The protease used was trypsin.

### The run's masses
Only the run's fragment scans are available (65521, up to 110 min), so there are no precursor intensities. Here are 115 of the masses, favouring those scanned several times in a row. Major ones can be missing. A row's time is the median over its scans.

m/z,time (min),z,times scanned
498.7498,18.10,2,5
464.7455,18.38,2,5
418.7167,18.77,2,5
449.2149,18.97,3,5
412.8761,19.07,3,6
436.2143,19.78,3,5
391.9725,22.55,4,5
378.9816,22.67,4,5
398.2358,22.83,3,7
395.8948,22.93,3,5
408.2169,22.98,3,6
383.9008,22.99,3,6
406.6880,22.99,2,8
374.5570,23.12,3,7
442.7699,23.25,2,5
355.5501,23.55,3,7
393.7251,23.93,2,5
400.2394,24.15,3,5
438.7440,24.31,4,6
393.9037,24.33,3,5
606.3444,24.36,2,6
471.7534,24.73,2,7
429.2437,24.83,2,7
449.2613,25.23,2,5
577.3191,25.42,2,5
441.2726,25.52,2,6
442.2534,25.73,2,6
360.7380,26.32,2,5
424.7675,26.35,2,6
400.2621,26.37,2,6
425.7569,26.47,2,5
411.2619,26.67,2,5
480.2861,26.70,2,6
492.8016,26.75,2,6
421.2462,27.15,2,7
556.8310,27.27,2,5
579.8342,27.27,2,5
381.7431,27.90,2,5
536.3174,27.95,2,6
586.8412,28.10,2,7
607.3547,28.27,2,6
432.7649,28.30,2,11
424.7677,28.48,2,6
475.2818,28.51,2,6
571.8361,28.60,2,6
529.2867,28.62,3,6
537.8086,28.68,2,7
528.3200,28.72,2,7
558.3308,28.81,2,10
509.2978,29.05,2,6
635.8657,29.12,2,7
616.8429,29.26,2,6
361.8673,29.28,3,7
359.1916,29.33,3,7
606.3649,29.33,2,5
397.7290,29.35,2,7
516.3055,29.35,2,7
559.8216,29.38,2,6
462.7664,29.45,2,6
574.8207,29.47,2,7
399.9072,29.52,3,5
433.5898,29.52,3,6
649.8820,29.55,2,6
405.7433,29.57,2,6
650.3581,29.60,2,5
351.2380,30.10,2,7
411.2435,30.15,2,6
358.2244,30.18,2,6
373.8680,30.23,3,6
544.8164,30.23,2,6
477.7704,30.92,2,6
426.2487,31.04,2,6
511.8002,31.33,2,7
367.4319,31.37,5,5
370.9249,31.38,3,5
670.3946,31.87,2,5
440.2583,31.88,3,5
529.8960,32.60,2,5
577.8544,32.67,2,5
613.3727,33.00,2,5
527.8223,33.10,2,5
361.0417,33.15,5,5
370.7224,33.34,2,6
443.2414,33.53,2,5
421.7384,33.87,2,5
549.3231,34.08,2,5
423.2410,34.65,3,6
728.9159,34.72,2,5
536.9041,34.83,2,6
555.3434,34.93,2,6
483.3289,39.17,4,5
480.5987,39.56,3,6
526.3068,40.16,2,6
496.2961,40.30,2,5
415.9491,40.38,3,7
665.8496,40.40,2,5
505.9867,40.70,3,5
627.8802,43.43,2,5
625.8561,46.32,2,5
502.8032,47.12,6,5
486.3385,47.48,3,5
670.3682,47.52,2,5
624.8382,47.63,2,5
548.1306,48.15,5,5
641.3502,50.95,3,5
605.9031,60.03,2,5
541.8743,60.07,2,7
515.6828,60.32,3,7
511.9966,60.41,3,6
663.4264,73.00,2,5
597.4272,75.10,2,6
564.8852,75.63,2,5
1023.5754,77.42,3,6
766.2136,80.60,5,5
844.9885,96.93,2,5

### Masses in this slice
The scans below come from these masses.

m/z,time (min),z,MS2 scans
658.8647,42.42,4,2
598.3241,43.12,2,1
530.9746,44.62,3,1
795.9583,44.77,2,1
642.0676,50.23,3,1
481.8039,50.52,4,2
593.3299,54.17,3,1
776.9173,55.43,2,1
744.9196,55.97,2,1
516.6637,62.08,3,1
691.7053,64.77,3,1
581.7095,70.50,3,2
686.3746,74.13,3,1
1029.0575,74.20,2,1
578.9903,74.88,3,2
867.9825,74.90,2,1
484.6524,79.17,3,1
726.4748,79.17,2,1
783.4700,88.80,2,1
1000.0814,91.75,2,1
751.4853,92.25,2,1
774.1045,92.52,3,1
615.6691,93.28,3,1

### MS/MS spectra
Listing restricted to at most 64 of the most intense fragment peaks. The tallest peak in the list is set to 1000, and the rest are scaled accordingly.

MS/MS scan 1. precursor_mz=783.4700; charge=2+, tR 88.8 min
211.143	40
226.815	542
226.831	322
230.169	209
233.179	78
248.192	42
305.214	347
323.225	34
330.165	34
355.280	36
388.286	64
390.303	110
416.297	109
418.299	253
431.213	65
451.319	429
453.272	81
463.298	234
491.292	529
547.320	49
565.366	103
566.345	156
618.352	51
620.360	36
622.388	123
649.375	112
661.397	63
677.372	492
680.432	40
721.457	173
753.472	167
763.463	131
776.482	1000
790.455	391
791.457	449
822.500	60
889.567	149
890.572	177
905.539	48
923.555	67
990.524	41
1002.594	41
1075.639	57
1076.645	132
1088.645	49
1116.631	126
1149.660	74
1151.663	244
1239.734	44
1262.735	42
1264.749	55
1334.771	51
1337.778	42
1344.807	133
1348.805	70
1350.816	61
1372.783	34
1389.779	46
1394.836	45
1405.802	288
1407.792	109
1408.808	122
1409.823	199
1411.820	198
Interpretation: [TMTpro]-WWLPLDK[TMTpro]
Estimated confidence: 90%
Ion assignments: 305.214 is cleaved tag; 451.319 is y1; 463.298 is a1; 491.292 is b1; 566.345 is y2; 649.375 is a2; 677.372 is b2; 776.482 is y4; 790.455 is b3; 889.567 is y5; 1075.639 is y6

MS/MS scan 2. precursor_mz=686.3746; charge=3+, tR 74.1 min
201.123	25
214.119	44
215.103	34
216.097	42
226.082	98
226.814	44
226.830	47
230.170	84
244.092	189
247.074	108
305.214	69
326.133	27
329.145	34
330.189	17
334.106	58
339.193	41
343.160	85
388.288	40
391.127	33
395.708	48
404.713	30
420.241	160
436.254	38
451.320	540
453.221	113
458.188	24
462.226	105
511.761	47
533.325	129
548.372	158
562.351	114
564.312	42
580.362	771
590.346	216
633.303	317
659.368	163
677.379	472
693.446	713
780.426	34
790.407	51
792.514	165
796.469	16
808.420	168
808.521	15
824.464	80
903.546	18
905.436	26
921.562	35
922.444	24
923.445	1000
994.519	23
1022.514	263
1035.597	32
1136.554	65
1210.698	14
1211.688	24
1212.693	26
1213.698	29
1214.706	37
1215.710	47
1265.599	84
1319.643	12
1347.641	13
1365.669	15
Interpretation: [TMTpro]-DLGSMDVNEVIEK[TMTpro]
Estimated confidence: 99%
Ion assignments: 214.119 is int VN; 215.103 is int DV; 216.097 is int NE-CO; 226.082 is int NE-H2O; 244.092 is int NE; 247.074 is int MD; 305.214 is cleaved tag; 329.145 is int DVN; 334.106 is int SMD; 343.160 is int VNE; 391.127 is int GSMD; 420.241 is b1; 451.320 is y1; 458.188 is int DVNE; 533.325 is b2; 562.351 is a3; 580.362 is y2; 590.346 is b3; 659.368 is b4-H2O; 677.379 is b4; 693.446 is y3; 780.426 is a5; 790.407 is b5-H2O; 792.514 is y4; 808.420 is b5; 903.546 is y5-H2O; 905.436 is b6-H2O; 921.562 is y5; 923.445 is b6; 994.519 is a7; 1022.514 is b7; 1035.597 is y6; 1136.554 is b8; 1265.599 is b9; 1347.641 is b10-NH3

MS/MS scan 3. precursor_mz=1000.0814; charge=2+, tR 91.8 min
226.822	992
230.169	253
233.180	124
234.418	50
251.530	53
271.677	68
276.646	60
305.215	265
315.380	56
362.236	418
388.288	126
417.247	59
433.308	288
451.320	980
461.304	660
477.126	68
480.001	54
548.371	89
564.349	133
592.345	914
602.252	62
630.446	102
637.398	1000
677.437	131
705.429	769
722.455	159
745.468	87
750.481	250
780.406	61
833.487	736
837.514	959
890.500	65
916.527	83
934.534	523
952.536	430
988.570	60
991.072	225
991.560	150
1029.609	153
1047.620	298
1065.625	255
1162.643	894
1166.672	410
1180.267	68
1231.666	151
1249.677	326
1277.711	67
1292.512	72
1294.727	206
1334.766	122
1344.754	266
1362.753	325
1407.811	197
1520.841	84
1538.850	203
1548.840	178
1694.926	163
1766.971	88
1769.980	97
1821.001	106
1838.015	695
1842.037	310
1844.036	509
Interpretation: [TMTpro]-GVMLQTLDSLWK[TMTpro]
Estimated confidence: 99%
Ion assignments: 305.215 is cleaved tag; 362.236 is b1; 433.308 is a2; 451.320 is y1; 461.304 is b2; 564.349 is a3; 592.345 is b3; 637.398 is y2; 677.437 is a4; 705.429 is b4; 750.481 is y3; 833.487 is b5; 837.514 is y4; 916.527 is b6-H2O; 934.534 is b6; 952.536 is y5; 991.072 is precursor-H2O 2+; 991.560 is precursor-NH3 2+; 1029.609 is b7-H2O; 1047.620 is b7; 1065.625 is y6; 1162.643 is b8; 1166.672 is y7; 1231.666 is b9-H2O; 1249.677 is b9; 1277.711 is y8-NH3; 1294.727 is y8; 1334.766 is a10; 1344.754 is b10-H2O; 1362.753 is b10; 1407.811 is y9; 1520.841 is y10-H2O; 1538.850 is y10; 1548.840 is b11

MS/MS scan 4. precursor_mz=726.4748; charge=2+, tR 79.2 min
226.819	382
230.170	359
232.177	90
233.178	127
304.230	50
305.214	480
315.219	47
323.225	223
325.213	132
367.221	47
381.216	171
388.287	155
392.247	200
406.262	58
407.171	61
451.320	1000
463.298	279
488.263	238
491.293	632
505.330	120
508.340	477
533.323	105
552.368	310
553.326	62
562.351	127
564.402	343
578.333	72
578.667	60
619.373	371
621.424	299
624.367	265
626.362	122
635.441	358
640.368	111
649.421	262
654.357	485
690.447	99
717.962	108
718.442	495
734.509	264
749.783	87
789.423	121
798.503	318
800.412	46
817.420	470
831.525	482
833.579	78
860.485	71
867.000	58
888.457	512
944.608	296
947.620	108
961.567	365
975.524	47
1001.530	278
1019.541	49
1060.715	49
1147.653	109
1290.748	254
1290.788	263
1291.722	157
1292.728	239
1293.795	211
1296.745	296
Interpretation: [TMTpro]-SLNVLLGK[TMTpro]
Estimated confidence: 99%
Ion assignments: 305.214 is cleaved tag; 392.247 is b1; 451.320 is y1; 505.330 is b2; 508.340 is y2; 619.373 is b3; 621.424 is y3; 690.447 is a4; 717.962 is precursor-NH3 2+; 718.442 is b4; 734.509 is y4; 831.525 is b5; 833.579 is y5; 944.608 is b6; 947.620 is y6

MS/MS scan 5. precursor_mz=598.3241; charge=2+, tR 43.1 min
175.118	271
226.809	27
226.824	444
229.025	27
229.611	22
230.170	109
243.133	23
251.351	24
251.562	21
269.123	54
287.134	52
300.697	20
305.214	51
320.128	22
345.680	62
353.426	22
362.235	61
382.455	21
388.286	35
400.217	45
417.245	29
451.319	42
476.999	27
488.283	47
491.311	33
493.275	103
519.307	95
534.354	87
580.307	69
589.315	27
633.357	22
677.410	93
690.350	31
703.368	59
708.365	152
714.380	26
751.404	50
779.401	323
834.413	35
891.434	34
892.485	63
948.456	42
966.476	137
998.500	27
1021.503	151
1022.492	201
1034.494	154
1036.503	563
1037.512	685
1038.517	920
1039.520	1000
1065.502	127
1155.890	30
Interpretation: [TMTpro]-GMSQALER
Estimated confidence: 99%
Ion assignments: 175.118 is y1; 287.134 is y2-NH3; 305.214 is cleaved tag; 362.235 is b1; 400.217 is y3-NH3; 417.245 is y3; 488.283 is y4; 493.275 is b2; 580.307 is b3; 589.315 is precursor-H2O 2+; 690.350 is b4-H2O; 703.368 is y6; 708.365 is b4; 751.404 is a5; 779.401 is b5; 834.413 is y7; 892.485 is b6

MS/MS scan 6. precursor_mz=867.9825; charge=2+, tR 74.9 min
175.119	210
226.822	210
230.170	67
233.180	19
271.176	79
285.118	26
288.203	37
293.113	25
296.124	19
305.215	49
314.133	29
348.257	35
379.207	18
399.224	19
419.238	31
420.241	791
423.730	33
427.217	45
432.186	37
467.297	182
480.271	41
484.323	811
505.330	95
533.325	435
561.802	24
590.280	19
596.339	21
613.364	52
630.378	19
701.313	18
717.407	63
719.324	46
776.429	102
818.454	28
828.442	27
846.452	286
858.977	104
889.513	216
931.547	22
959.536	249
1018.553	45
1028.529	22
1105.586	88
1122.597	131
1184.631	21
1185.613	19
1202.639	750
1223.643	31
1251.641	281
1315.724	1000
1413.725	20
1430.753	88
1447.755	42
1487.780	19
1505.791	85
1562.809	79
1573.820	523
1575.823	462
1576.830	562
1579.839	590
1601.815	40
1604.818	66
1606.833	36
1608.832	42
Interpretation: [TMTpro]-DLPSEIYEPVIR
Estimated confidence: 99%
Ion assignments: 175.119 is y1; 271.176 is y2-NH3; 288.203 is y2; 293.113 is int YE; 296.124 is int PSE-H2O; 305.215 is cleaved tag; 314.133 is int PSE; 420.241 is b1; 427.217 is int LPSE; 467.297 is y4-NH3; 484.323 is y4; 505.330 is a2; 533.325 is b2; 590.280 is int PSEIY; 596.339 is y5-NH3; 613.364 is y5; 630.378 is b3; 717.407 is b4; 719.324 is int PSEIYE; 776.429 is y6; 818.454 is a5; 828.442 is b5-H2O; 846.452 is b5; 858.977 is precursor-H2O 2+; 889.513 is y7; 931.547 is a6; 959.536 is b6; 1018.553 is y8; 1105.586 is y9; 1122.597 is b7; 1184.631 is y10-H2O; 1185.613 is y10-NH3; 1202.639 is y10; 1223.643 is a8; 1251.641 is b8; 1315.724 is y11; 1447.755 is b10

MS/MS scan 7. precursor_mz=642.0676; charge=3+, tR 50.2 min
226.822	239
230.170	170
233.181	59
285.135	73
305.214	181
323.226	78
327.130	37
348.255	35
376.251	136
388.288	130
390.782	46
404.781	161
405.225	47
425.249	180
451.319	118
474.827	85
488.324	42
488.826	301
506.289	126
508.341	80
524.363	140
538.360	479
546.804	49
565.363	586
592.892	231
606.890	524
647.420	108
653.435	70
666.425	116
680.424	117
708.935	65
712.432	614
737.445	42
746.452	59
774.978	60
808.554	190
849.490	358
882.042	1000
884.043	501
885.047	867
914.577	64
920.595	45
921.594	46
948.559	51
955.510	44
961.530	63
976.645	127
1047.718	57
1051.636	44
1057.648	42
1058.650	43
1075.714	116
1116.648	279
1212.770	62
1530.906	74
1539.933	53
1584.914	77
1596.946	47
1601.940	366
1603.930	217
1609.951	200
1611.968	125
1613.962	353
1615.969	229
Interpretation: [TMTpro]-AK[TMTpro]PAVHFGGK[TMTpro]
Estimated confidence: 99%
Ion assignments: 285.135 is int HF; 305.214 is cleaved tag; 348.255 is a1; 376.251 is b1; 404.781 is b2 2+; 405.225 is int PAVH; 425.249 is y5 2+; 451.319 is y1; 488.826 is b4 2+; 508.341 is y2; 538.360 is b5 2+; 565.363 is y3; 606.890 is b6 2+; 680.424 is b7 2+; 708.935 is b8 2+; 712.432 is y4; 737.445 is b9 2+; 774.978 is y9 2+; 808.554 is b2; 849.490 is y5; 948.559 is y6; 976.645 is b4; 1047.718 is a5; 1075.714 is b5; 1116.648 is y8; 1212.770 is b6

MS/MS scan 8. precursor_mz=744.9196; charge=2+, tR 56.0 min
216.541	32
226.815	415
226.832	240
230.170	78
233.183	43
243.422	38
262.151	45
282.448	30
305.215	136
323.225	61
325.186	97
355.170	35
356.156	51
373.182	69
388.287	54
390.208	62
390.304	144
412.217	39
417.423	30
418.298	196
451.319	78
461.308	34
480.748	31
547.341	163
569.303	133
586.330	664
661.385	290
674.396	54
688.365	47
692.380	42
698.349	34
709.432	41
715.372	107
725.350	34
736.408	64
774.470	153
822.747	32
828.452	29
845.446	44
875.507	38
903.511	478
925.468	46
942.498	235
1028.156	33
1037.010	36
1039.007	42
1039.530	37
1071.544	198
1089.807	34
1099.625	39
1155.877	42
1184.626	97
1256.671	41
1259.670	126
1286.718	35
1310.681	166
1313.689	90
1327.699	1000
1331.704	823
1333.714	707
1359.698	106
Interpretation: [TMTpro]-LENIEPVQSR
Estimated confidence: 99%
Ion assignments: 262.151 is y2; 305.215 is cleaved tag; 325.186 is int PVQ; 373.182 is y3-NH3; 390.208 is y3; 390.304 is a1; 412.217 is int PVQS; 418.298 is b1; 547.341 is b2; 569.303 is y5-NH3; 586.330 is y5; 661.385 is b3; 698.349 is y6-NH3; 715.372 is y6; 736.408 is precursor-NH3 2+; 774.470 is b4; 828.452 is y7; 903.511 is b5; 925.468 is y8-NH3; 942.498 is y8; 1071.544 is y9; 1099.625 is b7

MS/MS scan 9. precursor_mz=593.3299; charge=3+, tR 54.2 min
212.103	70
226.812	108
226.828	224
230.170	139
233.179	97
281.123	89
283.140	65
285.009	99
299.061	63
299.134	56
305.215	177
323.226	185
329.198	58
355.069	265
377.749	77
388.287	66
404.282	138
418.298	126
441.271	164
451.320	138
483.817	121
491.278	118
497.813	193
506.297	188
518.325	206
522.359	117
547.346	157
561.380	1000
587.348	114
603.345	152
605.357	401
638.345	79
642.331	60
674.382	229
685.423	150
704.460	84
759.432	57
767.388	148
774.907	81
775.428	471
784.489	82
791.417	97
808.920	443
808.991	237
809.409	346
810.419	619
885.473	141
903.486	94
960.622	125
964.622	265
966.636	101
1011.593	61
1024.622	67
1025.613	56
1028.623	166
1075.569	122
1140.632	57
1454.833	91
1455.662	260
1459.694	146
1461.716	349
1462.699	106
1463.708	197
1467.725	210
Interpretation: [TMTpro]-VNSPGGSVTASEVIR selected as M+1
Estimated confidence: 90%
Ion assignments: 305.215 is cleaved tag; 404.282 is b1; 518.325 is b2; 587.348 is b3-H2O; 603.345 is y5; 605.357 is b3; 674.382 is y6; 759.432 is b5; 775.428 is y7; 885.473 is b7-H2O; 903.486 is b7; 1075.569 is y11

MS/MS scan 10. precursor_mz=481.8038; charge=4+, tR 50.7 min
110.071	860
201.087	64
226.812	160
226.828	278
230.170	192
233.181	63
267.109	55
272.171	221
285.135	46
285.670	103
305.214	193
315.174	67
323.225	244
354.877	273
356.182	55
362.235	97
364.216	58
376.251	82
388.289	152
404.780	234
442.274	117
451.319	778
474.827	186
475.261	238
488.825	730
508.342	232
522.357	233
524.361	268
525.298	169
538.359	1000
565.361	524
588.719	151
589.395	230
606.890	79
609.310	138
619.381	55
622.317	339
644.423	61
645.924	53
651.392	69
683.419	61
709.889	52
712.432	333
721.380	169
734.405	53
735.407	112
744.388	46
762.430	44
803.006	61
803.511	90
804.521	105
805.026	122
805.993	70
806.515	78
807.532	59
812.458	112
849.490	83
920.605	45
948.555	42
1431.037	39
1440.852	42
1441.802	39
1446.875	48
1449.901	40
The same neutral mass as scan 7, in a different charge state and at about the same time. The peaks in common include scan 7's b5 2+, b6 2+, y1, y2, y3, y4, y5 and y6.
Interpretation: [TMTpro]-AK[TMTpro]PAVHFGGK[TMTpro]
Estimated confidence: 99%
Ion assignments: 110.071 is Imm-H; 285.135 is int HF; 305.214 is cleaved tag; 376.251 is b1; 404.780 is b2 2+; 451.319 is y1; 488.825 is b4 2+; 508.342 is y2; 538.359 is b5 2+; 565.361 is y3; 606.890 is b6 2+; 609.310 is int PAVHFG; 712.432 is y4; 849.490 is y5; 948.555 is y6

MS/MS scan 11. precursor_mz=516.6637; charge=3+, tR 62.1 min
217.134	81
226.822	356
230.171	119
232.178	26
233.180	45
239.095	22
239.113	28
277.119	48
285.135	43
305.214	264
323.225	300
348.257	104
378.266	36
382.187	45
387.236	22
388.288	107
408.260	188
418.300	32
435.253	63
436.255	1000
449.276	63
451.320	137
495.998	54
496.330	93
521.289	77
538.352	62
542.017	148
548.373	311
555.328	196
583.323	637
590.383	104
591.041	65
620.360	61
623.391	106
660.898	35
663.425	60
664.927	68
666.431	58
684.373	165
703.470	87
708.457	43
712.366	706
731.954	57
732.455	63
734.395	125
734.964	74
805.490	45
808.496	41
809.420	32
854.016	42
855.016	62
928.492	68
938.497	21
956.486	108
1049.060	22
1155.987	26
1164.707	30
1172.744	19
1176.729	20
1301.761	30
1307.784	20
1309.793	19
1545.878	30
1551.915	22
Interpretation: [TMTpro]-ITALHGLSK[TMTpro]
Estimated confidence: 90%
Ion assignments: 305.214 is cleaved tag; 418.300 is b1; 449.276 is b6 2+; 451.320 is y1; 538.352 is y2; 590.383 is b3; 703.470 is b4; 708.457 is y4

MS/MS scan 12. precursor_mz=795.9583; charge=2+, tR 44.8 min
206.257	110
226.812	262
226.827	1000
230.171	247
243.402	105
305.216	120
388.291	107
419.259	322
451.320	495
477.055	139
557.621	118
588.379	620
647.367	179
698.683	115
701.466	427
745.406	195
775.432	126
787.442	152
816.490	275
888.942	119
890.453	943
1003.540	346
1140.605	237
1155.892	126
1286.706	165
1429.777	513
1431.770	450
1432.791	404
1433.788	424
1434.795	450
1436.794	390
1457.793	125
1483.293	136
Interpretation: [TMTpro]-NVEQDIHK[TMTpro]
Estimated confidence: 99%
Ion assignments: 305.216 is cleaved tag; 419.259 is b1; 451.320 is y1; 588.379 is y2; 647.367 is b3; 701.466 is y3; 775.432 is b4; 787.442 is precursor-NH3 2+; 816.490 is y4; 890.453 is b5; 1003.540 is b6; 1140.605 is b7

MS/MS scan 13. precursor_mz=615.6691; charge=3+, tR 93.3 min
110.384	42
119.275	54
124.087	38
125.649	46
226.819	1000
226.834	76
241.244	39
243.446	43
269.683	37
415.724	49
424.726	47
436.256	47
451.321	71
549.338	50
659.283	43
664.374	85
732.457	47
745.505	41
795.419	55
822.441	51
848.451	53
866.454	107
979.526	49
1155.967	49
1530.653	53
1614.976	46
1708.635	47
Interpretation: [TMTpro]-MLDTTLAMATVAFR
Estimated confidence: 90%
Ion assignments: 424.726 is y8-H2O 2+; 436.256 is b1; 549.338 is b2; 664.374 is b3; 795.419 is y7; 848.451 is b5-H2O; 866.454 is b5; 979.526 is b6

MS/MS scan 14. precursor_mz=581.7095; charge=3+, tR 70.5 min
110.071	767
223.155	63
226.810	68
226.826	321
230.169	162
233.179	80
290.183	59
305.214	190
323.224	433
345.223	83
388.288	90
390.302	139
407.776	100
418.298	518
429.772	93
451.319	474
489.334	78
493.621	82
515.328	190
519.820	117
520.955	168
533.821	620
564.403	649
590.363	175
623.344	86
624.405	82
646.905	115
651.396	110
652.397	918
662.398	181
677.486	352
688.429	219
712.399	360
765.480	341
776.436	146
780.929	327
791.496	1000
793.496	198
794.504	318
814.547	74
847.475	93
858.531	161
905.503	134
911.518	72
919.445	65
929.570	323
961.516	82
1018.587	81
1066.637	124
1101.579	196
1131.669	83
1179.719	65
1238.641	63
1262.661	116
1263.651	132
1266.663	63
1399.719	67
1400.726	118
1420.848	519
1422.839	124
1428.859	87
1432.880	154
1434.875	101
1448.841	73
Interpretation: [TMTpro]-IAAQLGAHIIK[TMTpro]
Estimated confidence: 99%
Ion assignments: 110.071 is Imm-H; 305.214 is cleaved tag; 390.302 is a1; 407.776 is y4 2+; 418.298 is b1; 451.319 is y1; 489.334 is b2; 533.821 is b8 2+; 564.403 is y2; 590.363 is b9 2+; 646.905 is b10 2+; 677.486 is y3; 688.429 is b4; 814.547 is y4; 858.531 is b6; 929.570 is b7; 1066.637 is b8; 1179.719 is b9

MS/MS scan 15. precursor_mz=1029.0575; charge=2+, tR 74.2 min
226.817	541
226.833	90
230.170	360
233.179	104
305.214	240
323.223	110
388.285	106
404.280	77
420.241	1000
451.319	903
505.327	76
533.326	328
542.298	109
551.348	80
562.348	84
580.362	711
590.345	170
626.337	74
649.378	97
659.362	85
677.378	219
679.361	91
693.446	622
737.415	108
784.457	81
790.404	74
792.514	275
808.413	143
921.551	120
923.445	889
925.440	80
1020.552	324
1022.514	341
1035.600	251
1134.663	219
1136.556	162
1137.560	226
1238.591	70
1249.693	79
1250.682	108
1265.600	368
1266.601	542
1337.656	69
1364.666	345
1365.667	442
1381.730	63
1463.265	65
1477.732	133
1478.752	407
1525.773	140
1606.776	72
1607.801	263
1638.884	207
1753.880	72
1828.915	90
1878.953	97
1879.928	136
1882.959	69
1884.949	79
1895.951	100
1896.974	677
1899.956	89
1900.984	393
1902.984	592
The same neutral mass as scan 2, in a different charge state and at about the same time. The peaks in common include scan 2's b8, b9, y1, y2, y3, y4, y5 and y6.
Interpretation: [TMTpro]-DLGSMDVNEVIEK[TMTpro]
Estimated confidence: 99%
Ion assignments: 305.214 is cleaved tag; 420.241 is b1; 451.319 is y1; 505.327 is a2; 533.326 is b2; 562.348 is a3; 580.362 is y2; 590.345 is b3; 659.362 is b4-H2O; 677.378 is b4; 693.446 is y3; 790.404 is b5-H2O; 792.514 is y4; 808.413 is b5; 921.551 is y5; 923.445 is b6; 1020.552 is precursor-NH3 2+; 1022.514 is b7; 1035.600 is y6; 1134.663 is y7; 1136.556 is b8; 1137.560 is b8 isotope; 1249.693 is y8; 1265.600 is b9; 1266.601 is b9 isotope; 1364.666 is b10; 1365.667 is b10 isotope

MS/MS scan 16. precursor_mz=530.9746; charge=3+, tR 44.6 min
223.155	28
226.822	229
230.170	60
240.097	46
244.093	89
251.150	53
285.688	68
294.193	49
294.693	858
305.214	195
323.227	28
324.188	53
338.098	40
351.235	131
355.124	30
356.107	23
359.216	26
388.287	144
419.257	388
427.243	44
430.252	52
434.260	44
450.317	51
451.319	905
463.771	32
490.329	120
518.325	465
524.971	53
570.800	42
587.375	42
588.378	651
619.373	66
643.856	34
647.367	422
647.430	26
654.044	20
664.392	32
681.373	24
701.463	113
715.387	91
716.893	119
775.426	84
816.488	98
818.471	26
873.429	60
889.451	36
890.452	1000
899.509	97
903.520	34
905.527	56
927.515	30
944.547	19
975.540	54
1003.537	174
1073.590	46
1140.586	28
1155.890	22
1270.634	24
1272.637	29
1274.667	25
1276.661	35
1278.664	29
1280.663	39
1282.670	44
The same neutral mass as scan 12, in a different charge state and at about the same time. The peaks in common include scan 12's b4, b5, b6, b7, y1, y2, y3 and y4.
Interpretation: [TMTpro]-NVEQDIHK[TMTpro]
Estimated confidence: 99%
Ion assignments: 223.155 is int IH-CO; 244.093 is int QD; 251.150 is int IH; 294.693 is y2 2+; 305.214 is cleaved tag; 351.235 is y3 2+; 419.257 is b1; 451.319 is y1; 463.771 is y5-H2O 2+; 490.329 is a2; 518.325 is b2; 524.971 is precursor-H2O 3+; 570.800 is b7 2+; 588.378 is y2; 619.373 is a3; 647.367 is b3; 701.463 is y3; 775.426 is b4; 816.488 is y4; 873.429 is b5-NH3; 890.452 is b5; 927.515 is y5-NH3; 944.547 is y5; 975.540 is a6; 1003.537 is b6; 1073.590 is y6; 1140.586 is b7

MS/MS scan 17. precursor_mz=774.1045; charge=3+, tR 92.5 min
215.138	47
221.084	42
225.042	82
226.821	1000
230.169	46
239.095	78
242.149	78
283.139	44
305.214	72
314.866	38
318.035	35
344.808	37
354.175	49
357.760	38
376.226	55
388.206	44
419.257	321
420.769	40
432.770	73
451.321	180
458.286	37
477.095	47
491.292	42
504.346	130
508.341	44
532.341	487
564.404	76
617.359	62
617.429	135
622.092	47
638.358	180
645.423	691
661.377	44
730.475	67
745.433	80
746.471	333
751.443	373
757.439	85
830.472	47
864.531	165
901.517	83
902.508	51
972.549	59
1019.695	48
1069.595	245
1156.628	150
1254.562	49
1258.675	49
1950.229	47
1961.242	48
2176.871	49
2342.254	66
Interpretation: [TMTpro]-WFILQATSPAANVLETVR
Estimated confidence: 99%
Ion assignments: 305.214 is cleaved tag; 354.175 is int PAAN; 491.292 is b1; 617.359 is y5; 638.358 is b2; 751.443 is b3; 830.472 is y7; 864.531 is b4; 901.517 is y8; 972.549 is y9; 1069.595 is y10; 1156.628 is y11

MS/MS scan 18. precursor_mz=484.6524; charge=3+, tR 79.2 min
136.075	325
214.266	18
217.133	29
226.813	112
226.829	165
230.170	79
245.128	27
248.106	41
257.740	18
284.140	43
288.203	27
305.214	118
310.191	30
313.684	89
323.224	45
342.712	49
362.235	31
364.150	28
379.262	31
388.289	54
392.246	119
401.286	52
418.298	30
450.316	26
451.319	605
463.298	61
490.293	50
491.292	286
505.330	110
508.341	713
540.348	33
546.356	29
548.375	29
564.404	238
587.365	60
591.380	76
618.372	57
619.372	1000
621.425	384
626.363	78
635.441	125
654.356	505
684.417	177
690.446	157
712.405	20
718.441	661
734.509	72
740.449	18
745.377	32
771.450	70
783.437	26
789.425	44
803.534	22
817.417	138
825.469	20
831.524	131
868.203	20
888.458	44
Same neutral mass as scan 4, in a different charge state and at about the same time. Shared peaks include scan 4's b2, b3, b4, b5, y1, y2, y3 and y4.
Interpretation: [TMTpro]-SLNVLLGK[TMTpro]
Estimated confidence: 99%
Ion assignments: 305.214 is cleaved tag; 392.246 is b1; 451.319 is y1; 505.330 is b2; 508.341 is y2; 591.380 is a3; 619.372 is b3; 621.425 is y3; 690.446 is a4; 718.441 is b4; 734.509 is y4; 803.534 is a5; 831.524 is b5

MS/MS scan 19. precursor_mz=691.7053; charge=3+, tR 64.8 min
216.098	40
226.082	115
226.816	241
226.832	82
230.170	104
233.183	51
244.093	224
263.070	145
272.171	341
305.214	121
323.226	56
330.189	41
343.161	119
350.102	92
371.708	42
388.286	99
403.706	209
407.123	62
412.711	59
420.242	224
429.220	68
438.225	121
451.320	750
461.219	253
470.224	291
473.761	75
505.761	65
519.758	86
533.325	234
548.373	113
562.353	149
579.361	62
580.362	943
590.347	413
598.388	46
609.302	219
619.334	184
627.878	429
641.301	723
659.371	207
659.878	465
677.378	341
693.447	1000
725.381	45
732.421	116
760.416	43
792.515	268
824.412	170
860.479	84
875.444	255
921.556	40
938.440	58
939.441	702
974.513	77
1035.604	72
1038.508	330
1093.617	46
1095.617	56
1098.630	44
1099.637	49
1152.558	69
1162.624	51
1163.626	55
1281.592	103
Relative to scan 2, this peptide measures about 15.99 Da heavier. The peaks in common include scan 2's b3, b4, y1, y2, y3, y4, y5 and y6. Moved by the same mass: scan 2's b5 to 824.412, b6 to 939.441, b7 to 1038.508, b8 to 1152.558, b9 to 1281.592.
Interpretation: [TMTpro]-DLGSM[Oxidation]DVNEVIEK[TMTpro]
Estimated confidence: 99%
Ion assignments: 216.098 is int NE-CO; 226.082 is int NE-H2O; 244.093 is int NE; 263.070 is int M[Oxidation]D; 305.214 is cleaved tag; 343.161 is int VNE; 350.102 is int SM[Oxidation]D; 407.123 is int GSM[Oxidation]D; 420.242 is b1; 451.320 is y1; 533.325 is b2; 562.353 is a3; 580.362 is y2; 590.347 is b3; 659.371 is b4-H2O; 677.378 is b4; 693.447 is y3; 760.416 is b5-CH4SO; 792.515 is y4; 824.412 is b5; 875.444 is b6-CH4SO; 921.556 is y5; 939.441 is b6; 974.513 is b7-CH4SO; 1035.604 is y6; 1038.508 is b7; 1152.558 is b8; 1281.592 is b9

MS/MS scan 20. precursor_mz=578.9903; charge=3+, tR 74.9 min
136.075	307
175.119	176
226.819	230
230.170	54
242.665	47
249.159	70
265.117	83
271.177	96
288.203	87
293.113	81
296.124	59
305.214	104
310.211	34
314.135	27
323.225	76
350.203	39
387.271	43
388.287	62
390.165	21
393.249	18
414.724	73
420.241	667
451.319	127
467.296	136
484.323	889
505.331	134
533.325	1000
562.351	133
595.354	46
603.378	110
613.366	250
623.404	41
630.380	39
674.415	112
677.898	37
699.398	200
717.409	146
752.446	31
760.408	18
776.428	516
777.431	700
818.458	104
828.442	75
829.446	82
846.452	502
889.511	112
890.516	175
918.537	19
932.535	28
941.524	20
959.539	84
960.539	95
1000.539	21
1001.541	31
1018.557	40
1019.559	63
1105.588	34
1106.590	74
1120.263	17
Same neutral mass as scan 6, in a different charge state and at about the same time. Recurring here: that scan's y1, y2, y4, y5, y6, y7, y8 and y9.
Interpretation: [TMTpro]-DLPSEIYEPVIR
Estimated confidence: 99%
Ion assignments: 136.075 is Imm-Y; 175.119 is y1; 242.665 is y4 2+; 265.117 is int YE-CO; 271.177 is y2-NH3; 288.203 is y2; 293.113 is int YE; 296.124 is int PSE-H2O; 305.214 is cleaved tag; 310.211 is int PVI; 314.135 is int PSE; 387.271 is y3; 390.165 is int YEP; 420.241 is b1; 467.296 is y4-NH3; 484.323 is y4; 505.331 is a2; 533.325 is b2; 595.354 is y5-H2O; 613.366 is y5; 630.380 is b3; 699.398 is b4-H2O; 717.409 is b4; 776.428 is y6; 818.458 is a5; 828.442 is b5-H2O; 846.452 is b5; 889.511 is y7; 941.524 is b6-H2O; 959.539 is b6; 960.539 is b6 isotope; 1000.539 is y8-H2O; 1018.557 is y8; 1105.588 is y9

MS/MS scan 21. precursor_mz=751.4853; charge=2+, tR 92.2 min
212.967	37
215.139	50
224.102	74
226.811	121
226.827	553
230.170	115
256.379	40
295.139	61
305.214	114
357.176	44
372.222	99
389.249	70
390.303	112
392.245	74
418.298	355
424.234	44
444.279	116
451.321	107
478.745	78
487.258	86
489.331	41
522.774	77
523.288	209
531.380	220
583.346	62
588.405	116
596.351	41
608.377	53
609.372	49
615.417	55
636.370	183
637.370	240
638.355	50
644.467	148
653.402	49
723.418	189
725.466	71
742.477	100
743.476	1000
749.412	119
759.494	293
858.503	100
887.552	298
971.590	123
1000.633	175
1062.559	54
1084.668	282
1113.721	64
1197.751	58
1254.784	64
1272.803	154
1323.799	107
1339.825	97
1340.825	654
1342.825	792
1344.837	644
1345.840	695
Interpretation: [TMTpro]-LLLDQLITLR
Estimated confidence: 99%
Ion assignments: 305.214 is cleaved tag; 357.176 is int LDQ; 372.222 is y3-NH3; 389.249 is y3; 390.303 is a1; 418.298 is b1; 531.380 is b2; 615.417 is y5; 644.467 is b3; 725.466 is y6-H2O; 742.477 is precursor-H2O 2+; 743.476 is y6; 759.494 is b4; 858.503 is y7; 887.552 is b5; 971.590 is y8; 1000.633 is b6; 1084.668 is y9; 1113.721 is b7; 1197.751 is b8-NH3

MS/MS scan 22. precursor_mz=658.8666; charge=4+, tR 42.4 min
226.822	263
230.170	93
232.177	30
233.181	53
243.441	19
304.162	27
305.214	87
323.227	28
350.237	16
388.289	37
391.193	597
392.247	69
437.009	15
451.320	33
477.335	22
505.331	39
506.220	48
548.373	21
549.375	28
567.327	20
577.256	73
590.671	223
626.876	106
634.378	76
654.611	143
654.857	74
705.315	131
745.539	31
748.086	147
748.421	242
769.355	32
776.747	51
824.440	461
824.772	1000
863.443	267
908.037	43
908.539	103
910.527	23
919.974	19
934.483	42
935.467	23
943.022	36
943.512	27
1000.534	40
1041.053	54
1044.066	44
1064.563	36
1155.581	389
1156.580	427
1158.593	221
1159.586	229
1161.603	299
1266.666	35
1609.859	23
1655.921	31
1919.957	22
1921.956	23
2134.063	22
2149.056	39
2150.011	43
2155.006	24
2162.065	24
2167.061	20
Interpretation: [TMTpro]-SLENDAK[TMTpro]K[TMTpro]EQADSER
Estimated confidence: 99%
Ion assignments: 304.162 is y2; 305.214 is cleaved tag; 391.193 is y3; 392.247 is b1; 477.335 is a2; 505.331 is b2; 506.220 is y4; 577.256 is y5; 590.671 is y10 3+; 634.378 is b3; 654.611 is precursor-NH3 4+; 654.857 is precursor-NH3 4+ isotope; 705.315 is y6; 748.086 is b12 3+; 748.421 is b4; 863.443 is b5; 934.483 is b6; 943.022 is y11 2+; 1064.563 is y13 2+; 1266.666 is y8

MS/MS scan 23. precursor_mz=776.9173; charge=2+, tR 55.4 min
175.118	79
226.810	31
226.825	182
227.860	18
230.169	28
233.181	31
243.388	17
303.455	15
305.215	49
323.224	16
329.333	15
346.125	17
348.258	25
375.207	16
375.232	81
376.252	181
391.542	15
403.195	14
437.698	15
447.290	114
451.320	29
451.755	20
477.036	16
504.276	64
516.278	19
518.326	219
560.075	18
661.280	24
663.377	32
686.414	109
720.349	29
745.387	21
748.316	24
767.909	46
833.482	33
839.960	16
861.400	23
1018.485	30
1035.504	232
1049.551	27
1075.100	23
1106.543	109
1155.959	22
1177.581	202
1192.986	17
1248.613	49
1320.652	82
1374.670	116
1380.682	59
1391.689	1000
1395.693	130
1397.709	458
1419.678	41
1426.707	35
Interpretation: [TMTpro]-AAAPAFSEESIR
Estimated confidence: 99%
Ion assignments: 175.118 is y1; 305.215 is cleaved tag; 346.125 is int SEE; 348.258 is a1; 375.232 is y3; 376.252 is b1; 403.195 is int PAFS; 447.290 is b2; 504.276 is y4; 518.326 is b3; 661.280 is int PAFSEE; 686.414 is b5; 720.349 is y6; 767.909 is precursor-H2O 2+; 833.482 is b6; 1018.485 is y9-NH3; 1035.504 is y9; 1049.551 is b8; 1106.543 is y10; 1177.581 is y11

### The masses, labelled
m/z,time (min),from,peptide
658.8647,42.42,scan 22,[TMTpro]-SLENDAK[TMTpro]K[TMTpro]EQADSER
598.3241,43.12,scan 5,[TMTpro]-GMSQALER
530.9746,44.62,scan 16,[TMTpro]-NVEQDIHK[TMTpro]
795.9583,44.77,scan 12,[TMTpro]-NVEQDIHK[TMTpro]
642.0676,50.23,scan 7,[TMTpro]-AK[TMTpro]PAVHFGGK[TMTpro]
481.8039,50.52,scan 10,[TMTpro]-AK[TMTpro]PAVHFGGK[TMTpro]
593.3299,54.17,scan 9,[TMTpro]-VNSPGGSVTASEVIR selected as M+1
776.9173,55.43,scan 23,[TMTpro]-AAAPAFSEESIR
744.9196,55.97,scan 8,[TMTpro]-LENIEPVQSR
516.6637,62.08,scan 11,[TMTpro]-ITALHGLSK[TMTpro]
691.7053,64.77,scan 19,[TMTpro]-DLGSM[Oxidation]DVNEVIEK[TMTpro]
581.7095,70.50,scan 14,[TMTpro]-IAAQLGAHIIK[TMTpro]
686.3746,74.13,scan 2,[TMTpro]-DLGSMDVNEVIEK[TMTpro]
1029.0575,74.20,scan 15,[TMTpro]-DLGSMDVNEVIEK[TMTpro]
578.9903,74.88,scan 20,[TMTpro]-DLPSEIYEPVIR
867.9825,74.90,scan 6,[TMTpro]-DLPSEIYEPVIR
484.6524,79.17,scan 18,[TMTpro]-SLNVLLGK[TMTpro]
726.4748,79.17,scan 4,[TMTpro]-SLNVLLGK[TMTpro]
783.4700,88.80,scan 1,[TMTpro]-WWLPLDK[TMTpro]
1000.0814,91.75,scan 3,[TMTpro]-GVMLQTLDSLWK[TMTpro]
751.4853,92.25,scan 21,[TMTpro]-LLLDQLITLR
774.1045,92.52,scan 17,[TMTpro]-WFILQATSPAANVLETVR
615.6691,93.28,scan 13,[TMTpro]-MLDTTLAMATVAFR